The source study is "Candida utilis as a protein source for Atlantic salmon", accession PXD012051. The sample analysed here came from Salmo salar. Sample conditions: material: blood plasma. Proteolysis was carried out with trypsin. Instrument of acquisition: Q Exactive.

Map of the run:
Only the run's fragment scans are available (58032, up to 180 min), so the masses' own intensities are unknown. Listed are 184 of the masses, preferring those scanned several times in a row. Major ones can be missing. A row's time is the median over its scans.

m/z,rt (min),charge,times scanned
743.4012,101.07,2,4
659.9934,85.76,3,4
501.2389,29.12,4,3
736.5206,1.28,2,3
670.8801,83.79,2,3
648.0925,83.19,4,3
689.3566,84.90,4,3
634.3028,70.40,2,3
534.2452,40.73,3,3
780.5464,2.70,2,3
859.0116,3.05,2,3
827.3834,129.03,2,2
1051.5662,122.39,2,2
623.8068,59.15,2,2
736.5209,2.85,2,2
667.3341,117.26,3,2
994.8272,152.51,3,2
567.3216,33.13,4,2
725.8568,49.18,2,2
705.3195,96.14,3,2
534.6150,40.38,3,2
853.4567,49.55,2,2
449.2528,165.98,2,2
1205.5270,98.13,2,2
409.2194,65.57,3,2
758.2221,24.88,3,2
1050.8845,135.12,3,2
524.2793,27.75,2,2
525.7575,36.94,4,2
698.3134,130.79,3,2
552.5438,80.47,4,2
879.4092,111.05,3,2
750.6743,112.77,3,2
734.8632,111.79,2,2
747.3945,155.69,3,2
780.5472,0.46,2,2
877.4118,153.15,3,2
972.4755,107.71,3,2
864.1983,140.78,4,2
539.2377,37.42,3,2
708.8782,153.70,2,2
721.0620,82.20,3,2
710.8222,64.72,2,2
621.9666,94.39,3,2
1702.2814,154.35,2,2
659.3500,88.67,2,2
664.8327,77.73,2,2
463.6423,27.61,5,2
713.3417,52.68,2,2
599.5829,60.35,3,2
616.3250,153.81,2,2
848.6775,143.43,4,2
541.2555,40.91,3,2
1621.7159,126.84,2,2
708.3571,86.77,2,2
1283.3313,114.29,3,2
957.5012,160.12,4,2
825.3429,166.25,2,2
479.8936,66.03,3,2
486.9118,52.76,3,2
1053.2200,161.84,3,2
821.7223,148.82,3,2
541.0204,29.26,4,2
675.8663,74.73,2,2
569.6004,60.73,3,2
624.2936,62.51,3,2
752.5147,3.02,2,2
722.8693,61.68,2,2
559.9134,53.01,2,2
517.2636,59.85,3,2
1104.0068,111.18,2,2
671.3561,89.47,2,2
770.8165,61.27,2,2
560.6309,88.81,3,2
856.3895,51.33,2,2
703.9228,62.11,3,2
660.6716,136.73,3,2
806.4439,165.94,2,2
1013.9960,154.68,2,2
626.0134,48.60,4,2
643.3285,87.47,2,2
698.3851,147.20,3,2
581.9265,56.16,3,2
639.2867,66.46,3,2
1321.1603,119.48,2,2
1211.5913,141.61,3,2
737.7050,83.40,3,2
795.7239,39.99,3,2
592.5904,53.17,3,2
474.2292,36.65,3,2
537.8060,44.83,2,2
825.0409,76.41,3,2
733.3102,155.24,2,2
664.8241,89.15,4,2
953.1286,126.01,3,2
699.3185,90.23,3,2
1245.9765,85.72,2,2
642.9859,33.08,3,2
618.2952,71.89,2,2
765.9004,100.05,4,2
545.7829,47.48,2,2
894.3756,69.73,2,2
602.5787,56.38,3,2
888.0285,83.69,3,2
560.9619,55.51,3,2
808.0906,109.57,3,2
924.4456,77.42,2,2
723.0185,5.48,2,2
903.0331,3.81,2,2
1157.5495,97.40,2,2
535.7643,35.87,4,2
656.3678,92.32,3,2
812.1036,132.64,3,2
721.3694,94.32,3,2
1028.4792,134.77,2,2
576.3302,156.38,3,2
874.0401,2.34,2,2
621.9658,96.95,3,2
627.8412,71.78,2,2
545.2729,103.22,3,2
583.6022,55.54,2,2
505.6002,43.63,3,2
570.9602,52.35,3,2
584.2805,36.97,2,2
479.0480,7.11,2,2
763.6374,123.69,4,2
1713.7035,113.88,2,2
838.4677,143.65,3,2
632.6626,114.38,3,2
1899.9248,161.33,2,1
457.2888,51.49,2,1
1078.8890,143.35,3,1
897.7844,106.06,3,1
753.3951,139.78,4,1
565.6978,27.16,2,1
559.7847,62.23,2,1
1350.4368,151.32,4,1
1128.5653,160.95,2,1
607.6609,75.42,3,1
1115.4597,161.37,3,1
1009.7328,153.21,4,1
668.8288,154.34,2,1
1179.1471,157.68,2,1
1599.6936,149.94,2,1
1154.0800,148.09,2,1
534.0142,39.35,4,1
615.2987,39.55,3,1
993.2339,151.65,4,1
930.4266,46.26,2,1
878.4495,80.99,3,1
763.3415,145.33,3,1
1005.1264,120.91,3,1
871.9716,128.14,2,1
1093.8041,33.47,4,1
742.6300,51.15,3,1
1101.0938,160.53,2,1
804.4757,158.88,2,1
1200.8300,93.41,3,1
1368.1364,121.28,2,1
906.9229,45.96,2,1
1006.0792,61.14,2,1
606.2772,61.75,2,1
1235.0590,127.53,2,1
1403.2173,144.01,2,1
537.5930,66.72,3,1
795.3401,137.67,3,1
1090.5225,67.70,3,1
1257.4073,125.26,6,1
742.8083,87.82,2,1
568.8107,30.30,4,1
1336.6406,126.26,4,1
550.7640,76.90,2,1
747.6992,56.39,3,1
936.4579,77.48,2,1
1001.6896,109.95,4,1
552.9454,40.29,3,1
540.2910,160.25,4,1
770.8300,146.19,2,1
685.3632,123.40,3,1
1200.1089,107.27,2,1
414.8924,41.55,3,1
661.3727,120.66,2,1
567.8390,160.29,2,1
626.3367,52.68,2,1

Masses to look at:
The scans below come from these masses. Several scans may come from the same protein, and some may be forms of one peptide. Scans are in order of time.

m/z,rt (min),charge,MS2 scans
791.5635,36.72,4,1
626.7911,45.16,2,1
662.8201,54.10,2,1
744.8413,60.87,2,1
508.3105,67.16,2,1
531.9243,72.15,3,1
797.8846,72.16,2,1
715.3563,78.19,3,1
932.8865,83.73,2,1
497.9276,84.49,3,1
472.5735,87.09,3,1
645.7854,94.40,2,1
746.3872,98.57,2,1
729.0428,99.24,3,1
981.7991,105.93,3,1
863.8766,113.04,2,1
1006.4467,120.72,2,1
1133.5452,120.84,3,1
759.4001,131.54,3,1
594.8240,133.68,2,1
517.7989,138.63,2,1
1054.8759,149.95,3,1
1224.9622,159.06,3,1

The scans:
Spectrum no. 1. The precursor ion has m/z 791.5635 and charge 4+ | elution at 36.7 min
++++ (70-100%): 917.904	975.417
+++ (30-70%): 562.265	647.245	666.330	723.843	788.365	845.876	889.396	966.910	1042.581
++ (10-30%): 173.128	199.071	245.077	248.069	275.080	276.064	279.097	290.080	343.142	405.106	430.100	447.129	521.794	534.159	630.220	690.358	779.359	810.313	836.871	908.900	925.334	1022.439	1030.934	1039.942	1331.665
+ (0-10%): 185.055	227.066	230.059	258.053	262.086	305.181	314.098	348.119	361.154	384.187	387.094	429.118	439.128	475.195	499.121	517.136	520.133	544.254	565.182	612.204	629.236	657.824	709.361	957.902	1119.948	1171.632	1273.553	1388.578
Best candidate: LSC[+57.0215]NGDYDC[+57.0215]EDGSDEDC[+57.0215]EPVRKPC[+57.0215]GTK (99%)
From: Complement component C9 (c9, A0A1S3LT49)
Assignments:
173.13 → a_2
227.07 → internal ED-18
230.06 → internal SC[+57.0215]-18
245.08 → internal ED
248.07 → internal SC[+57.0215]
262.09 → internal C[+57.0215]E-28
275.08 → internal C[+57.0215]N
276.06 → internal DC[+57.0215]
279.10 → internal DY
290.08 → internal C[+57.0215]E
305.18 → y_3
343.14 → b_3-18
361.15 → b_3
387.09 → internal DC[+57.0215]E-18
405.11 → internal DC[+57.0215]E
439.13 → internal YDC[+57.0215]
447.13 → internal C[+57.0215]NGD
475.20 → b_4
520.13 → internal DC[+57.0215]ED
521.79 → y_9(2+)
544.25 → y_5-18
562.27 → y_5
629.24 → b_6-18
630.22 → b_6-17
647.25 → b_6
666.33 → y_11(2+)
690.36 → y_6
723.84 → y_12(2+)
779.36 → y_13-18(2+)
788.37 → y_13(2+)
810.31 → b_7
836.87 → y_14-18(2+)
845.88 → y_14(2+)
889.40 → y_15(2+)
908.90 → y_16-18(2+)
917.90 → y_16(2+)
925.33 → b_8
966.91 → y_17-17(2+)
975.42 → y_17(2+)
1030.93 → y_18-18(2+)
1039.94 → y_18(2+)
1042.58 → y_9
1119.95 → y_19(2+)
1171.63 → y_10
1331.67 → y_11

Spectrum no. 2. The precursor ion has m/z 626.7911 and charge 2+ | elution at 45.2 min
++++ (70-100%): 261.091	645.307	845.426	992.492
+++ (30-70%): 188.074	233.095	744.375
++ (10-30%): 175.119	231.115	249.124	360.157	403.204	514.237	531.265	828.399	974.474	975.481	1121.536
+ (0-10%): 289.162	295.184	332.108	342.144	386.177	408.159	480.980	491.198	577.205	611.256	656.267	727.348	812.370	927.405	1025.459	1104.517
Best candidate: MEFTVNQNNR (99%)
From: Alpha-2-macroglobulin isoform X1 (LOC106612540, A0ABM3FAX4)
Assignments:
175.12 → y_1
231.12 → internal FT-18
233.10 → a_2
249.12 → internal FT
261.09 → b_2
289.16 → y_2
386.18 → y_3-17
403.20 → y_3
408.16 → b_3
491.20 → b_4-18
514.24 → y_4-17
531.27 → y_4
645.31 → y_5
727.35 → y_6-17
744.38 → y_6
828.40 → y_7-17
845.43 → y_7
974.47 → y_8-18
975.48 → y_8-18 13C
992.49 → y_8
1104.52 → y_9-17
1121.54 → y_9

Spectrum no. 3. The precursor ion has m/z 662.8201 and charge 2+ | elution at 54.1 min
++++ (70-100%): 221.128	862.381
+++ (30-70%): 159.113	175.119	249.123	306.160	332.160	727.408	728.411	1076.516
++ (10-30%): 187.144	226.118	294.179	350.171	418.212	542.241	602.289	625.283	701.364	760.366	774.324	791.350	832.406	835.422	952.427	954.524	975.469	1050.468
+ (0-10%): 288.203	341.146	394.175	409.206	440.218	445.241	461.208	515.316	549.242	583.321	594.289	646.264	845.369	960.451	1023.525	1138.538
Best candidate: TFTLAQNQDMR (99%)
From: Alpha-2-macroglobulin isoform X1 (LOC106612540, A0ABM3FAX4)
Assignments:
175.12 → y_1
221.13 → a_2
249.12 → b_2
306.16 → y_2
332.16 → b_3-18
350.17 → b_3
445.24 → b_4-18
549.24 → y_4
646.26 → y_5-17
774.32 → y_6-17
791.35 → y_6
862.38 → y_7
975.47 → y_8
1076.52 → y_9

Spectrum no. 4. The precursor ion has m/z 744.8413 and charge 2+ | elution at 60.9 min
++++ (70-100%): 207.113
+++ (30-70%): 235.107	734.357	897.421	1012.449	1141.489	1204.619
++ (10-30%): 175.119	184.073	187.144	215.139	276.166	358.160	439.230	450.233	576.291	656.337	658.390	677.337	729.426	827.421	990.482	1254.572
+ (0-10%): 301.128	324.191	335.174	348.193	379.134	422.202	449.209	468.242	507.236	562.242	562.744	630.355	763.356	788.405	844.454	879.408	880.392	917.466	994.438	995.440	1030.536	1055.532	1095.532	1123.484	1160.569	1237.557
Best candidate: SFLEDYGTHYTR (99%)
From: Complement component C9 (c9, A0A1S3LT49)
Assignments:
175.12 → y_1
207.11 → a_2
235.11 → b_2
276.17 → y_2
301.13 → internal HY
348.19 → b_3
358.16 → internal LED
422.20 → y_3-17
439.23 → y_3
449.21 → y_7(2+)
562.24 → y_9-18(2+)
562.74 → y_9-18(2+) 13C
576.29 → y_4
677.34 → y_5
734.36 → y_6
879.41 → y_7-18
880.39 → y_7-17
897.42 → y_7
994.44 → y_8-18
995.44 → y_8-18 13C
1012.45 → y_8
1123.48 → y_9-18
1141.49 → y_9
1237.56 → y_10-17
1254.57 → y_10

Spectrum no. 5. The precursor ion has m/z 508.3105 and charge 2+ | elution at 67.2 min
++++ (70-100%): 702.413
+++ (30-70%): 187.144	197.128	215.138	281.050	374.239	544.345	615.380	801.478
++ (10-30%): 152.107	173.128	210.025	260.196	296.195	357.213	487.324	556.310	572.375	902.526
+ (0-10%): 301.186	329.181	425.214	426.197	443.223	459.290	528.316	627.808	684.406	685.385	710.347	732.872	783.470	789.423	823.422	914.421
Best candidate: LTVSAGLNLK (99%)
From: Complement component C9 (c9, A0A1S3LT49)
Assignments:
187.14 → a_2
197.13 → b_2-18
215.14 → b_2
260.20 → y_2
296.20 → b_3-18
329.18 → internal SAGL
357.21 → y_3-17
374.24 → y_3
487.32 → y_4
544.35 → y_5
615.38 → y_6
684.41 → y_7-18
685.39 → y_7-17
702.41 → y_7
783.47 → y_8-18
801.48 → y_8
902.53 → y_9

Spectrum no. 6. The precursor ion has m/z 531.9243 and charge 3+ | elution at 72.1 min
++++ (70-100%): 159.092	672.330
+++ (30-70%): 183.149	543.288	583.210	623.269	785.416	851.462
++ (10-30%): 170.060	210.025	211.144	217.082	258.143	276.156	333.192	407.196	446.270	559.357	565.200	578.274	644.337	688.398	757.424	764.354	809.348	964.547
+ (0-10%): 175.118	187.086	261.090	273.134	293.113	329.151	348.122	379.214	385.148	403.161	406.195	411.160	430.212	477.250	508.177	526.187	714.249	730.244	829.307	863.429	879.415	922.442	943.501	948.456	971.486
Best candidate: TLRGDELWSEMEK (99%)
From: Cysteine-rich motor neuron 1 protein (LOC106613828, A0A1S3T5U8)
Assignments:
159.09 → imm(W)
217.08 → internal SE
258.14 → y_2-18
261.09 → internal EM
276.16 → y_2
348.12 → internal SEM
385.15 → internal WSE-18
403.16 → internal WSE
407.20 → y_3
477.25 → b_8-18(2+)
543.29 → b_5
623.27 → y_5
644.34 → a_6
672.33 → b_6
757.42 → a_7
785.42 → b_7
809.35 → y_6
922.44 → y_7
943.50 → a_8
971.49 → b_8
Apparently also in the isolation window: HGTDDGM[+15.9949]VWMNWK (3+), giving y_2 333.19, b_4 411.16, b_5 526.19, y_4 578.27, b_6 583.21, b_7 730.24, y_5 764.35, y_6 863.43

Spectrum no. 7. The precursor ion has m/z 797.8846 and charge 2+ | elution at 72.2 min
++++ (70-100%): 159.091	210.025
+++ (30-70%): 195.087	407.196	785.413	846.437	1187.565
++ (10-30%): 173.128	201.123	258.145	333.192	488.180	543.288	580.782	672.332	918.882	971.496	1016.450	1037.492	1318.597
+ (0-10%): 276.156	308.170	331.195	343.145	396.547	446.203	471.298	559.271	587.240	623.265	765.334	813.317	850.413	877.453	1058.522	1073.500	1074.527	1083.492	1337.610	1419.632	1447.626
Best candidate: TLRGDELWSEMEK picked at isotope +1 (99%)
From: Cysteine-rich motor neuron 1 protein (LOC106613828, A0A1S3T5U8)
Assignments:
159.09 → imm(W)
258.15 → y_2-18
276.16 → y_2
407.20 → y_3
543.29 → b_5
623.27 → y_5
672.33 → b_6
785.41 → b_7
971.50 → b_8
1058.52 → b_9
1187.57 → b_10
1318.60 → b_11
1447.63 → b_12

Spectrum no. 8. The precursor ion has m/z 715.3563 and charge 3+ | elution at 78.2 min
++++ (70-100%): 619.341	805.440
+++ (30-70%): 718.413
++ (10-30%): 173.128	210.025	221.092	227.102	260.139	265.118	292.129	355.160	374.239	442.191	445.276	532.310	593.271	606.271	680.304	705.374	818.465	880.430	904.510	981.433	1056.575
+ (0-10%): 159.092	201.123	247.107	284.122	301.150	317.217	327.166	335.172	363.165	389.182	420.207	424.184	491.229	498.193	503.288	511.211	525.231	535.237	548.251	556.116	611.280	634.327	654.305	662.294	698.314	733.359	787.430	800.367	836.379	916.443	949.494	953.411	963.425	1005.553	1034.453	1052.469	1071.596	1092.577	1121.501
Best candidate: YGAATFSPEGASTVSVSSAGGLK (99%)
From: Alpha-2-macroglobulin isoform X1 (LOC106612540, A0ABM3FAX4)
Assignments:
173.13 → internal TV-28
201.12 → internal TV
221.09 → b_2
227.10 → internal PE
284.12 → internal PEG
292.13 → b_3
301.15 → internal GAAT
317.22 → y_3
335.17 → a_4
355.16 → internal PEGA
363.17 → b_4
374.24 → y_4
442.19 → internal PEGAS
445.28 → y_5
503.29 → y_11(2+)
532.31 → y_6
593.27 → b_6-18
611.28 → b_6
619.34 → y_7
680.30 → b_7-18
698.31 → b_7
718.41 → y_8
787.43 → y_9-18
805.44 → y_9
904.51 → y_10
963.43 → b_10-18
981.43 → b_10
1005.55 → y_11
1034.45 → b_11-18
1052.47 → b_11
1092.58 → y_12
1121.50 → b_12-18

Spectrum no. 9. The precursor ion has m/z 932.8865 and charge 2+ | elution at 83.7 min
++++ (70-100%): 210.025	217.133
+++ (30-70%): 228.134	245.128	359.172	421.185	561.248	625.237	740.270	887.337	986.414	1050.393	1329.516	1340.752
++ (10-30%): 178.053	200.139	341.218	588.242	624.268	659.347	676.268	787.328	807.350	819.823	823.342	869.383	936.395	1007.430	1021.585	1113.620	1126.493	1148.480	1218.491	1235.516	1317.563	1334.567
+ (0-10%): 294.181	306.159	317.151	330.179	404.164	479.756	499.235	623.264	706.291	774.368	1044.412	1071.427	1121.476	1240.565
Best candidate: INPFNNDYFN[+0.9840]GM[+15.9949]C[+57.0215]NK (90%)
From: Complement component C9 (c9, A0A1S3LT49)
Assignments:
200.14 → a_2
228.13 → b_2
359.17 → internal NPF
421.19 → y_3
561.25 → y_5-64
588.24 → internal PFNND
625.24 → y_5
676.27 → y_6-64
740.27 → y_6
823.34 → y_7-64
887.34 → y_7
1050.39 → y_8
1329.52 → y_11-64

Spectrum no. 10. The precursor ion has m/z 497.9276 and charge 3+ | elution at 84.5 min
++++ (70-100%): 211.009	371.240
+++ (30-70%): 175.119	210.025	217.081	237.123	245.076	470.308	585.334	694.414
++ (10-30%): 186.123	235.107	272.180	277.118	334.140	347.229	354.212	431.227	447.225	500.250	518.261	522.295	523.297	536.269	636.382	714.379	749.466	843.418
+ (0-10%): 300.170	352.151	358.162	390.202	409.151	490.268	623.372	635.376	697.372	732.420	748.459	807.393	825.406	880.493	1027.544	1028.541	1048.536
Best candidate: TYSLAIEEDVPVR (99%)
From: Alpha-2-macroglobulin isoform X1 (LOC106612540, A0ABM3FAX4)
Assignments:
175.12 → y_1
186.12 → y_3(2+)
217.08 → internal ED-28
237.12 → a_2
245.08 → internal ED
334.14 → b_3-18
352.15 → b_3
354.21 → y_3-17
371.24 → y_3
447.23 → b_4-18
470.31 → y_4
518.26 → b_5-18
536.27 → b_5
585.33 → y_5
714.38 → y_6
825.41 → y_7-18
843.42 → y_7
1027.54 → y_9
1028.54 → y_9 13C

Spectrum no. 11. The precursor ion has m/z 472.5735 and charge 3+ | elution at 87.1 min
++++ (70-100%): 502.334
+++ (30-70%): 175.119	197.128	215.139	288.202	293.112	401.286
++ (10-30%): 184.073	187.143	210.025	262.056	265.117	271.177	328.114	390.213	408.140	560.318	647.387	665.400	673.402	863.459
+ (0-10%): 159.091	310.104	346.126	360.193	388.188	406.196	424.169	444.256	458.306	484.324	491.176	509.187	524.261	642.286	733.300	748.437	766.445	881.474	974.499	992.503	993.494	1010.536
Best candidate: EIYEDTYTLLR (99%)
From: Complement component C9 (c9, A0A1S3LT49)
Assignments:
175.12 → y_1
215.14 → a_2
265.12 → internal TY
271.18 → y_2-17
288.20 → y_2
293.11 → internal YE
328.11 → internal EDT-18
346.13 → internal EDT
388.19 → b_3-18
401.29 → y_3
406.20 → b_3
408.14 → internal YED
484.32 → y_4-18
502.33 → y_4
509.19 → internal YEDT
647.39 → y_5-18
665.40 → y_5
733.30 → b_6-18
748.44 → y_6-18
766.45 → y_6
863.46 → y_7-18
881.47 → y_7
992.50 → y_8-18
993.49 → y_8-17

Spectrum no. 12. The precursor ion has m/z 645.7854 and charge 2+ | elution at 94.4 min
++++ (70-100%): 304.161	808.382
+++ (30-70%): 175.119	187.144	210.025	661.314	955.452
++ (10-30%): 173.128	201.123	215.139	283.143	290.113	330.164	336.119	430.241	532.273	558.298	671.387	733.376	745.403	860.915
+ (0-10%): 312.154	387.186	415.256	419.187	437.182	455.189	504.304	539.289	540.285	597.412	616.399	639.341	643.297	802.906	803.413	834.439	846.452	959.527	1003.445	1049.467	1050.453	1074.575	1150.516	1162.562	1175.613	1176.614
Best candidate: GDYFFELDER (99%)
From: Vitronectin b isoform X1 (vtnb, A0ABM3EP01)
Assignments:
175.12 → y_1
304.16 → y_2
336.12 → b_3
419.19 → y_3
532.27 → y_4
643.30 → y_5-18
661.31 → y_5
808.38 → y_6
955.45 → y_7

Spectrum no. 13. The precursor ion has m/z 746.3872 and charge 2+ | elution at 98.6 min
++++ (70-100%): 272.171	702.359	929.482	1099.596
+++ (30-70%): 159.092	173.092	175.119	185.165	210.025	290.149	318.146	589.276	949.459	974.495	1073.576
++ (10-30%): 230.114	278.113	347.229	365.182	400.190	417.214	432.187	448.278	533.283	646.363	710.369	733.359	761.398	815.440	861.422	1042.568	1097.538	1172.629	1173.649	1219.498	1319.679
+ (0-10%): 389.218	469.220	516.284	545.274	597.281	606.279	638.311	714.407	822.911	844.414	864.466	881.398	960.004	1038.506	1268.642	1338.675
Best candidate: TAGYGINILGMEPR (99%)
From: Complement component C9 (c9, A0A1S3LT49)
Assignments:
173.09 → b_2
175.12 → y_1
230.11 → b_3
272.17 → y_2
278.11 → internal GYG
432.19 → b_5-18
545.27 → b_6-18
589.28 → y_5
702.36 → y_6
815.44 → y_7
929.48 → y_8
1042.57 → y_9
1099.60 → y_10
1319.68 → y_12

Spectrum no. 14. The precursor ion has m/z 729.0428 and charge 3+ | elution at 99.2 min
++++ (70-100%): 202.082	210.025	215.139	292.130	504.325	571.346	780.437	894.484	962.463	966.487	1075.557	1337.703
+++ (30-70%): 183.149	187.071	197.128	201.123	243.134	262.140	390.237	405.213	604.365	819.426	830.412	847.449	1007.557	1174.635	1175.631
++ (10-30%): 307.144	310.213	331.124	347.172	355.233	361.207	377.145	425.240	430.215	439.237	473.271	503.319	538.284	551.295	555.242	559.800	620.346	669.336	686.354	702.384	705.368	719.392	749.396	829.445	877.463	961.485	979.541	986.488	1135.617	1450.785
Best candidate: SGGEYQLIYVLN[+0.9840]QDTIKDK (98%)
From: Complement component C9 (c9, A0A1S3LT49)
Assignments:
202.08 → b_3
262.14 → y_2
331.12 → b_4
355.23 → internal QLI
390.24 → y_3
405.21 → internal YQL
503.32 → y_4
538.28 → y_9(2+)
604.37 → y_5
719.39 → y_6
829.45 → y_7-18
830.41 → b_8-18
847.45 → y_7
962.46 → y_8
1075.56 → y_9
1174.64 → y_10
1175.63 → y_10 13C
1337.70 → y_11
1450.79 → y_12

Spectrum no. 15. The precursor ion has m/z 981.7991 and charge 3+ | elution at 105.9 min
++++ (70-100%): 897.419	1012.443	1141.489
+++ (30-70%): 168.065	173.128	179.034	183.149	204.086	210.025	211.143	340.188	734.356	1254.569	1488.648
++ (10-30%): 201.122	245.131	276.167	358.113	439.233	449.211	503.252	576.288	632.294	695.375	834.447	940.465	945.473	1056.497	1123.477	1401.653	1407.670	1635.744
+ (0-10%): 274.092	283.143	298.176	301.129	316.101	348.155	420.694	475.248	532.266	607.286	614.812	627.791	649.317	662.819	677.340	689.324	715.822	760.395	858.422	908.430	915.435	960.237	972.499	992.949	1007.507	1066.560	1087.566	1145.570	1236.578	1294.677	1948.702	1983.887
Relative to scan 4, the neutral mass is about 1454.71 Da heavier. Recurring here: that scan's y_4, y_5, y_6, y_7, y_7(2+), y_8, y_9 and y_10.
Best candidate: SLPLEYEKGQYFSFLEDYGTHYTR (99%)
From: Complement component C9 (c9, A0A1S3LT49)
Assignments:
173.13 → a_2
183.15 → internal LP-28
201.12 → b_2
211.14 → internal LP
276.17 → y_2
298.18 → b_3
301.13 → internal HY
340.19 → internal PLE
439.23 → y_3
449.21 → y_7(2+)
503.25 → internal PLEY
576.29 → y_4
627.79 → y_10(2+)
632.29 → internal PLEYE
677.34 → y_5
734.36 → y_6
897.42 → y_7
1012.44 → y_8
1056.50 → y_17(2+)
1123.48 → y_9-18
1141.49 → y_9
1145.57 → b_10
1236.58 → y_10-18
1254.57 → y_10
1401.65 → y_11
1488.65 → y_12
1635.74 → y_13
1983.89 → y_16

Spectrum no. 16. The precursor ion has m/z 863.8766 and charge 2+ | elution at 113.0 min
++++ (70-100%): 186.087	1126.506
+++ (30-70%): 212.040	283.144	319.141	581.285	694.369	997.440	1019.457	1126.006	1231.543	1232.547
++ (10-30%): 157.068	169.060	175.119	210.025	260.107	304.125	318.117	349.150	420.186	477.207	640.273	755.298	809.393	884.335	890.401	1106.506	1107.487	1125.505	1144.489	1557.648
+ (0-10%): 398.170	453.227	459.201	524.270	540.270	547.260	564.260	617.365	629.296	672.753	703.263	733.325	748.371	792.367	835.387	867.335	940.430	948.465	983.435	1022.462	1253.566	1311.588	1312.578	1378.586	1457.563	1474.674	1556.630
Best candidate: GQYFSFLEDYGTHY (99%)
From: Complement component C9 (c9, A0A1S3LT49)
Assignments:
169.06 → b_2-17
186.09 → b_2
319.14 → y_2
349.15 → b_3
398.17 → internal YFS
420.19 → y_3
459.20 → y_4-18
477.21 → y_4
640.27 → y_5
755.30 → y_6
884.34 → y_7
997.44 → y_8
1144.49 → y_9
1231.54 → y_10
1232.55 → y_10 13C
1378.59 → y_11

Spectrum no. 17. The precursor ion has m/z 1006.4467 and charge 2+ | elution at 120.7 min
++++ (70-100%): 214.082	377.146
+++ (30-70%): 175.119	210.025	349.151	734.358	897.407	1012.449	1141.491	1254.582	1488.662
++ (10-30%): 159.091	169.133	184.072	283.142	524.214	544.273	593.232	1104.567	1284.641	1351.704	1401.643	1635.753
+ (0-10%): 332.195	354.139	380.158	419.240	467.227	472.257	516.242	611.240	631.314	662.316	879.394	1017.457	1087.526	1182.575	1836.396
Relative to scan 4, this peptide measures about 523.21 Da heavier. Shared peaks include scan 4's y_1, y_6, y_8, y_9 and y_10.
Best candidate: [+27.9949]-GQYFSFLEDYGTHYTR (85%); or another sequence or form (15%)
From: Complement component C9 (c9, A0A1S3LT49)
Assignments:
175.12 → y_1
214.08 → b_2
349.15 → a_3
377.15 → b_3
524.21 → b_4
593.23 → b_5-18
611.24 → b_5
734.36 → y_6
1012.45 → y_8
1141.49 → y_9
1254.58 → y_10
1401.64 → y_11
1488.66 → y_12
1635.75 → y_13

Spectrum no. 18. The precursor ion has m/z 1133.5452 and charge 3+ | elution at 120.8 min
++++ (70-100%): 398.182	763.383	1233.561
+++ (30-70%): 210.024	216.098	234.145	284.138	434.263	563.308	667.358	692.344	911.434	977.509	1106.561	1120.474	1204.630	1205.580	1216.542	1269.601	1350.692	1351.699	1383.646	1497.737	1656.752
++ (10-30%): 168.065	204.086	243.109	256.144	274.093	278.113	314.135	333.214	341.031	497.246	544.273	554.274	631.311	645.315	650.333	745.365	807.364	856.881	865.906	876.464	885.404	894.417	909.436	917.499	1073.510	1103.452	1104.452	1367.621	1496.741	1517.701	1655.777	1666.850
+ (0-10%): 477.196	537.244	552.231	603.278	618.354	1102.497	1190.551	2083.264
Best candidate: NTNNNEYNRLPWN[+0.9840]VGLLNYETIAEETVSK picked at isotope +2 (90%)
From: Complement component C9 (c9, A0A1S3LT49)
Assignments:
216.10 → b_2
234.15 → y_2
256.14 → internal PW-28
278.11 → internal YN
284.14 → internal PW
333.21 → y_3
434.26 → y_4
552.23 → b_9-17(2+)
563.31 → y_5
692.34 → y_6
745.37 → y_7-18
763.38 → y_7
807.36 → b_13-18(2+)
856.88 → b_14-18(2+)
865.91 → b_14(2+)
876.46 → y_8
885.40 → b_15-18(2+)
894.42 → b_15(2+)
977.51 → y_9
1103.45 → b_9-17
1104.45 → b_9-17 13C
1106.56 → y_10
1120.47 → b_9
1216.54 → b_10-17
1233.56 → b_10
1269.60 → y_11
1383.65 → y_12
1496.74 → y_13
1497.74 → y_13 13C
1666.85 → y_15

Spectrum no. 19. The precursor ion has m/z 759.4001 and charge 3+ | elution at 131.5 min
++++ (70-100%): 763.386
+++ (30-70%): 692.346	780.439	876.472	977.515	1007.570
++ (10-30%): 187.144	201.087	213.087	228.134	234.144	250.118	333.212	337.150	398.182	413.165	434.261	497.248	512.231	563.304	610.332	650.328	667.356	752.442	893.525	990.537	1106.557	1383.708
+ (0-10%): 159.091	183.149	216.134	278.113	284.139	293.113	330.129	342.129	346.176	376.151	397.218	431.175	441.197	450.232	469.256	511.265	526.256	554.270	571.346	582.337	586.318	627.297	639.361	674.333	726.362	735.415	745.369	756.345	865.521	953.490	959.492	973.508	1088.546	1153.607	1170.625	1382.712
Best candidate: LPWNVGLLNYETIAEETVSK (99%)
From: Complement component C9 (c9, A0A1S3LT49)
Assignments:
159.09 → imm(W)
183.15 → a_2
201.09 → internal AE
216.13 → y_2-18
228.13 → internal LN
234.14 → y_2
250.12 → internal NY-28
278.11 → internal NY
284.14 → internal PW
293.11 → internal YE
330.13 → internal AEE
333.21 → y_3
397.22 → b_3
398.18 → internal PWN
431.18 → internal AEET
434.26 → y_4
497.25 → internal PWNV
511.27 → b_4
554.27 → internal PWNVG
563.30 → y_5
582.34 → a_5
610.33 → b_5
639.36 → a_6
650.33 → b_6-17
667.36 → b_6
674.33 → y_6-18
692.35 → y_6
745.37 → y_7-18
752.44 → a_7
763.39 → y_7
780.44 → b_7
876.47 → y_8
893.53 → b_8
977.52 → y_9
990.54 → b_9-17
1007.57 → b_9
1088.55 → y_10-18
1106.56 → y_10
1153.61 → b_10-17
1170.63 → b_10
1382.71 → b_12-18
1383.71 → b_12-17

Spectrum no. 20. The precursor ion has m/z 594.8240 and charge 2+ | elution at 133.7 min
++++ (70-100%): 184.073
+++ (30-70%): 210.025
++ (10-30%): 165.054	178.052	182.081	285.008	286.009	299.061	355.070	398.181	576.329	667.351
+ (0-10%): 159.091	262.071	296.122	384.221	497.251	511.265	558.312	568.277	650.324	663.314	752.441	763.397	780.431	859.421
Compared with scan 19, the neutral mass is about 1087.55 Da lighter. Shared peaks include that scan's b_4, b_6 and b_7.
Best candidate: LPWNVGLLNY (90%)
From: Complement component C9 (c9, A0A1S3LT49)
Assignments:
159.09 → imm(W)
182.08 → y_1
296.12 → y_2
511.27 → b_4
650.32 → b_6-17
667.35 → b_6
752.44 → a_7
763.40 → b_7-17
780.43 → b_7

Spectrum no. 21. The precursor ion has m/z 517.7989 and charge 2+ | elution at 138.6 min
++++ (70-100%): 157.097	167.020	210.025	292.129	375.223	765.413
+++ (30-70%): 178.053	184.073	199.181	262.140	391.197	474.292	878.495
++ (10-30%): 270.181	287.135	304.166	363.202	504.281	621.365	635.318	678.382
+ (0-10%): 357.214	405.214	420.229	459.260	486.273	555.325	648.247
Best candidate: [+43.0058]-LLSGFVLDK (90%)
From: Alpha-2-macroglobulin isoform X1 (LOC106612540, A0ABM3FAX4)
Assignments:
157.10 → b_1
262.14 → y_2
270.18 → b_2
292.13 → internal SGF
304.17 → internal GFV
357.21 → b_3
375.22 → y_3
391.20 → internal SGFV
405.21 → internal LSGF
474.29 → y_4
621.37 → y_5
678.38 → y_6
765.41 → y_7
878.50 → y_8

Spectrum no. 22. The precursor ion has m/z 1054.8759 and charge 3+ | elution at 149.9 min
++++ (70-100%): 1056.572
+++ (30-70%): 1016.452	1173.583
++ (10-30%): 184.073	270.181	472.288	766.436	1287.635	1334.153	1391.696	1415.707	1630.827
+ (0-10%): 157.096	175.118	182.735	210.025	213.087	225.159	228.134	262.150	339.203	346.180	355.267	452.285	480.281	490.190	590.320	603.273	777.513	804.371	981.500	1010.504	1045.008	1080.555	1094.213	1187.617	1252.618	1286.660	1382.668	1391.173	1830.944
Best candidate: VGLLNYETIAEETVSKEIYEDTYTLLR (99%)
From: Complement component C9 (c9, A0A1S3LT49)
Assignments:
157.10 → b_2
175.12 → y_1
228.13 → internal LN
270.18 → b_3
480.28 → b_5-17
766.44 → y_6
1010.50 → y_8
1045.01 → y_17(2+)
1056.57 → b_10-18
1080.56 → y_18(2+)
1173.58 → y_9
1187.62 → y_20(2+)
1286.66 → y_10
1415.71 → y_11
1630.83 → y_13
1830.94 → y_15

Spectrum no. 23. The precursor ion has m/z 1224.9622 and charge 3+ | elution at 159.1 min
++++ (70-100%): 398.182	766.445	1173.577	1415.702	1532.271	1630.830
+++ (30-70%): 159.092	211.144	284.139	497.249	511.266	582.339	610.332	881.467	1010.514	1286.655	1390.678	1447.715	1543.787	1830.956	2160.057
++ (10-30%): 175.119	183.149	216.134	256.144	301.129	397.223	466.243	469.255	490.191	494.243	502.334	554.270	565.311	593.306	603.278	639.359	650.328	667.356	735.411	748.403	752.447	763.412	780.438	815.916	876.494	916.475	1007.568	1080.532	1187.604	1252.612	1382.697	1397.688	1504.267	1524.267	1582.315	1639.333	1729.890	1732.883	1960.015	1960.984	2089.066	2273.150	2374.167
Compared with scan 22, this peptide measures about 510.26 Da heavier. Shared peaks include scan 22's y_8, y_9, y_10, y_11, y_13, y_15, y_18(2+) and y_20(2+). Shifted by that mass: that scan's b_2 to 667.36 (b_6 here), b_3 to 780.44 (b_7 here).
Best candidate: LPWNVGLLNYETIAEETVSKEIYEDTYTLLR (99%)
From: Complement component C9 (c9, A0A1S3LT49)
Assignments:
159.09 → imm(W)
175.12 → y_1
183.15 → a_2
211.14 → b_2
216.13 → internal SK
256.14 → internal PW-28
284.14 → internal PW
301.13 → internal WN
397.22 → b_3
398.18 → internal PWN
494.24 → b_4-17
497.25 → y_8-17(2+)
502.33 → y_4
511.27 → b_4
554.27 → internal PWNVG
582.34 → a_5
593.31 → b_5-17
610.33 → b_5
639.36 → a_6
650.33 → b_6-17
667.36 → b_6
752.45 → a_7
763.41 → b_7-17
766.45 → y_6
780.44 → b_7
815.92 → y_13(2+)
876.49 → b_8-17
881.47 → y_7
1007.57 → b_9
1010.51 → y_8
1080.53 → y_18(2+)
1173.58 → y_9
1187.60 → y_20(2+)
1286.66 → y_10
1382.70 → b_12-18
1390.68 → y_23(2+)
1397.69 → y_11-18
1415.70 → y_11
1532.27 → y_26(2+)
1543.79 → y_12
1630.83 → y_13
1729.89 → y_14
1830.96 → y_15
2160.06 → y_18
2273.15 → y_19

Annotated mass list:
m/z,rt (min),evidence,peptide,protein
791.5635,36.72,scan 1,LSC[+57.0215]NGDYDC[+57.0215]EDGSDEDC[+57.0215]EPVRKPC[+57.0215]GTK,Complement component C9 (A0A1S3LT49)
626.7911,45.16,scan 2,MEFTVNQNNR,Alpha-2-macroglobulin isoform X1 (A0ABM3FAX4)
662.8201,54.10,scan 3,TFTLAQNQDMR,Alpha-2-macroglobulin isoform X1 (A0ABM3FAX4)
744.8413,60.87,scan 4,SFLEDYGTHYTR,Complement component C9 (A0A1S3LT49)
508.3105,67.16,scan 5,LTVSAGLNLK,Complement component C9 (A0A1S3LT49)
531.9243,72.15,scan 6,TLRGDELWSEMEK,Cysteine-rich motor neuron 1 protein (A0A1S3T5U8)
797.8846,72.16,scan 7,TLRGDELWSEMEK picked at isotope +1,Cysteine-rich motor neuron 1 protein (A0A1S3T5U8)
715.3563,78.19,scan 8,YGAATFSPEGASTVSVSSAGGLK,Alpha-2-macroglobulin isoform X1 (A0ABM3FAX4)
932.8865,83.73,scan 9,INPFNNDYFN[+0.9840]GM[+15.9949]C[+57.0215]NK,Complement component C9 (A0A1S3LT49)
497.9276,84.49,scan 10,TYSLAIEEDVPVR,Alpha-2-macroglobulin isoform X1 (A0ABM3FAX4)
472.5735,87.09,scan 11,EIYEDTYTLLR,Complement component C9 (A0A1S3LT49)
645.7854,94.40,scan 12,GDYFFELDER,vtnb
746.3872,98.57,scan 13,TAGYGINILGMEPR,Complement component C9 (A0A1S3LT49)
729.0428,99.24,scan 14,SGGEYQLIYVLN[+0.9840]QDTIKDK,Complement component C9 (A0A1S3LT49)
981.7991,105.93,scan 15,SLPLEYEKGQYFSFLEDYGTHYTR,Complement component C9 (A0A1S3LT49)
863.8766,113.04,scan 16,GQYFSFLEDYGTHY,Complement component C9 (A0A1S3LT49)
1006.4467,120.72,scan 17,[+27.9949]-GQYFSFLEDYGTHYTR,Complement component C9 (A0A1S3LT49)
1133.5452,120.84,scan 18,NTNNNEYNRLPWN[+0.9840]VGLLNYETIAEETVSK picked at isotope +2,Complement component C9 (A0A1S3LT49)
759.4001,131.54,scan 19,LPWNVGLLNYETIAEETVSK,Complement component C9 (A0A1S3LT49)
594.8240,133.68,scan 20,LPWNVGLLNY,Complement component C9 (A0A1S3LT49)
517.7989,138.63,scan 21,[+43.0058]-LLSGFVLDK,Alpha-2-macroglobulin isoform X1 (A0ABM3FAX4)
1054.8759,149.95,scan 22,VGLLNYETIAEETVSKEIYEDTYTLLR,Complement component C9 (A0A1S3LT49)
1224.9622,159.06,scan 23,LPWNVGLLNYETIAEETVSKEIYEDTYTLLR,Complement component C9 (A0A1S3LT49)

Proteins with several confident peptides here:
- Scans 1, 4, 5, 9, 11, 13, 14, 15, 16, 17, 18, 19, 20, 22 and 23: 15 peptides of Complement component C9 (c9, A0A1S3LT49). These scans cover residues 124-150, 160-188, 191-230, 238-247, 323-346 and 350-368 of its 602 residues.
- Scans 2, 3, 8, 10 and 21: 5 peptides of Alpha-2-macroglobulin isoform X1 (LOC106612540, A0ABM3FAX4). These scans cover residues 1185-1195, 1287-1319, 1404-1412 and 1448-1460 of its 1496 residues.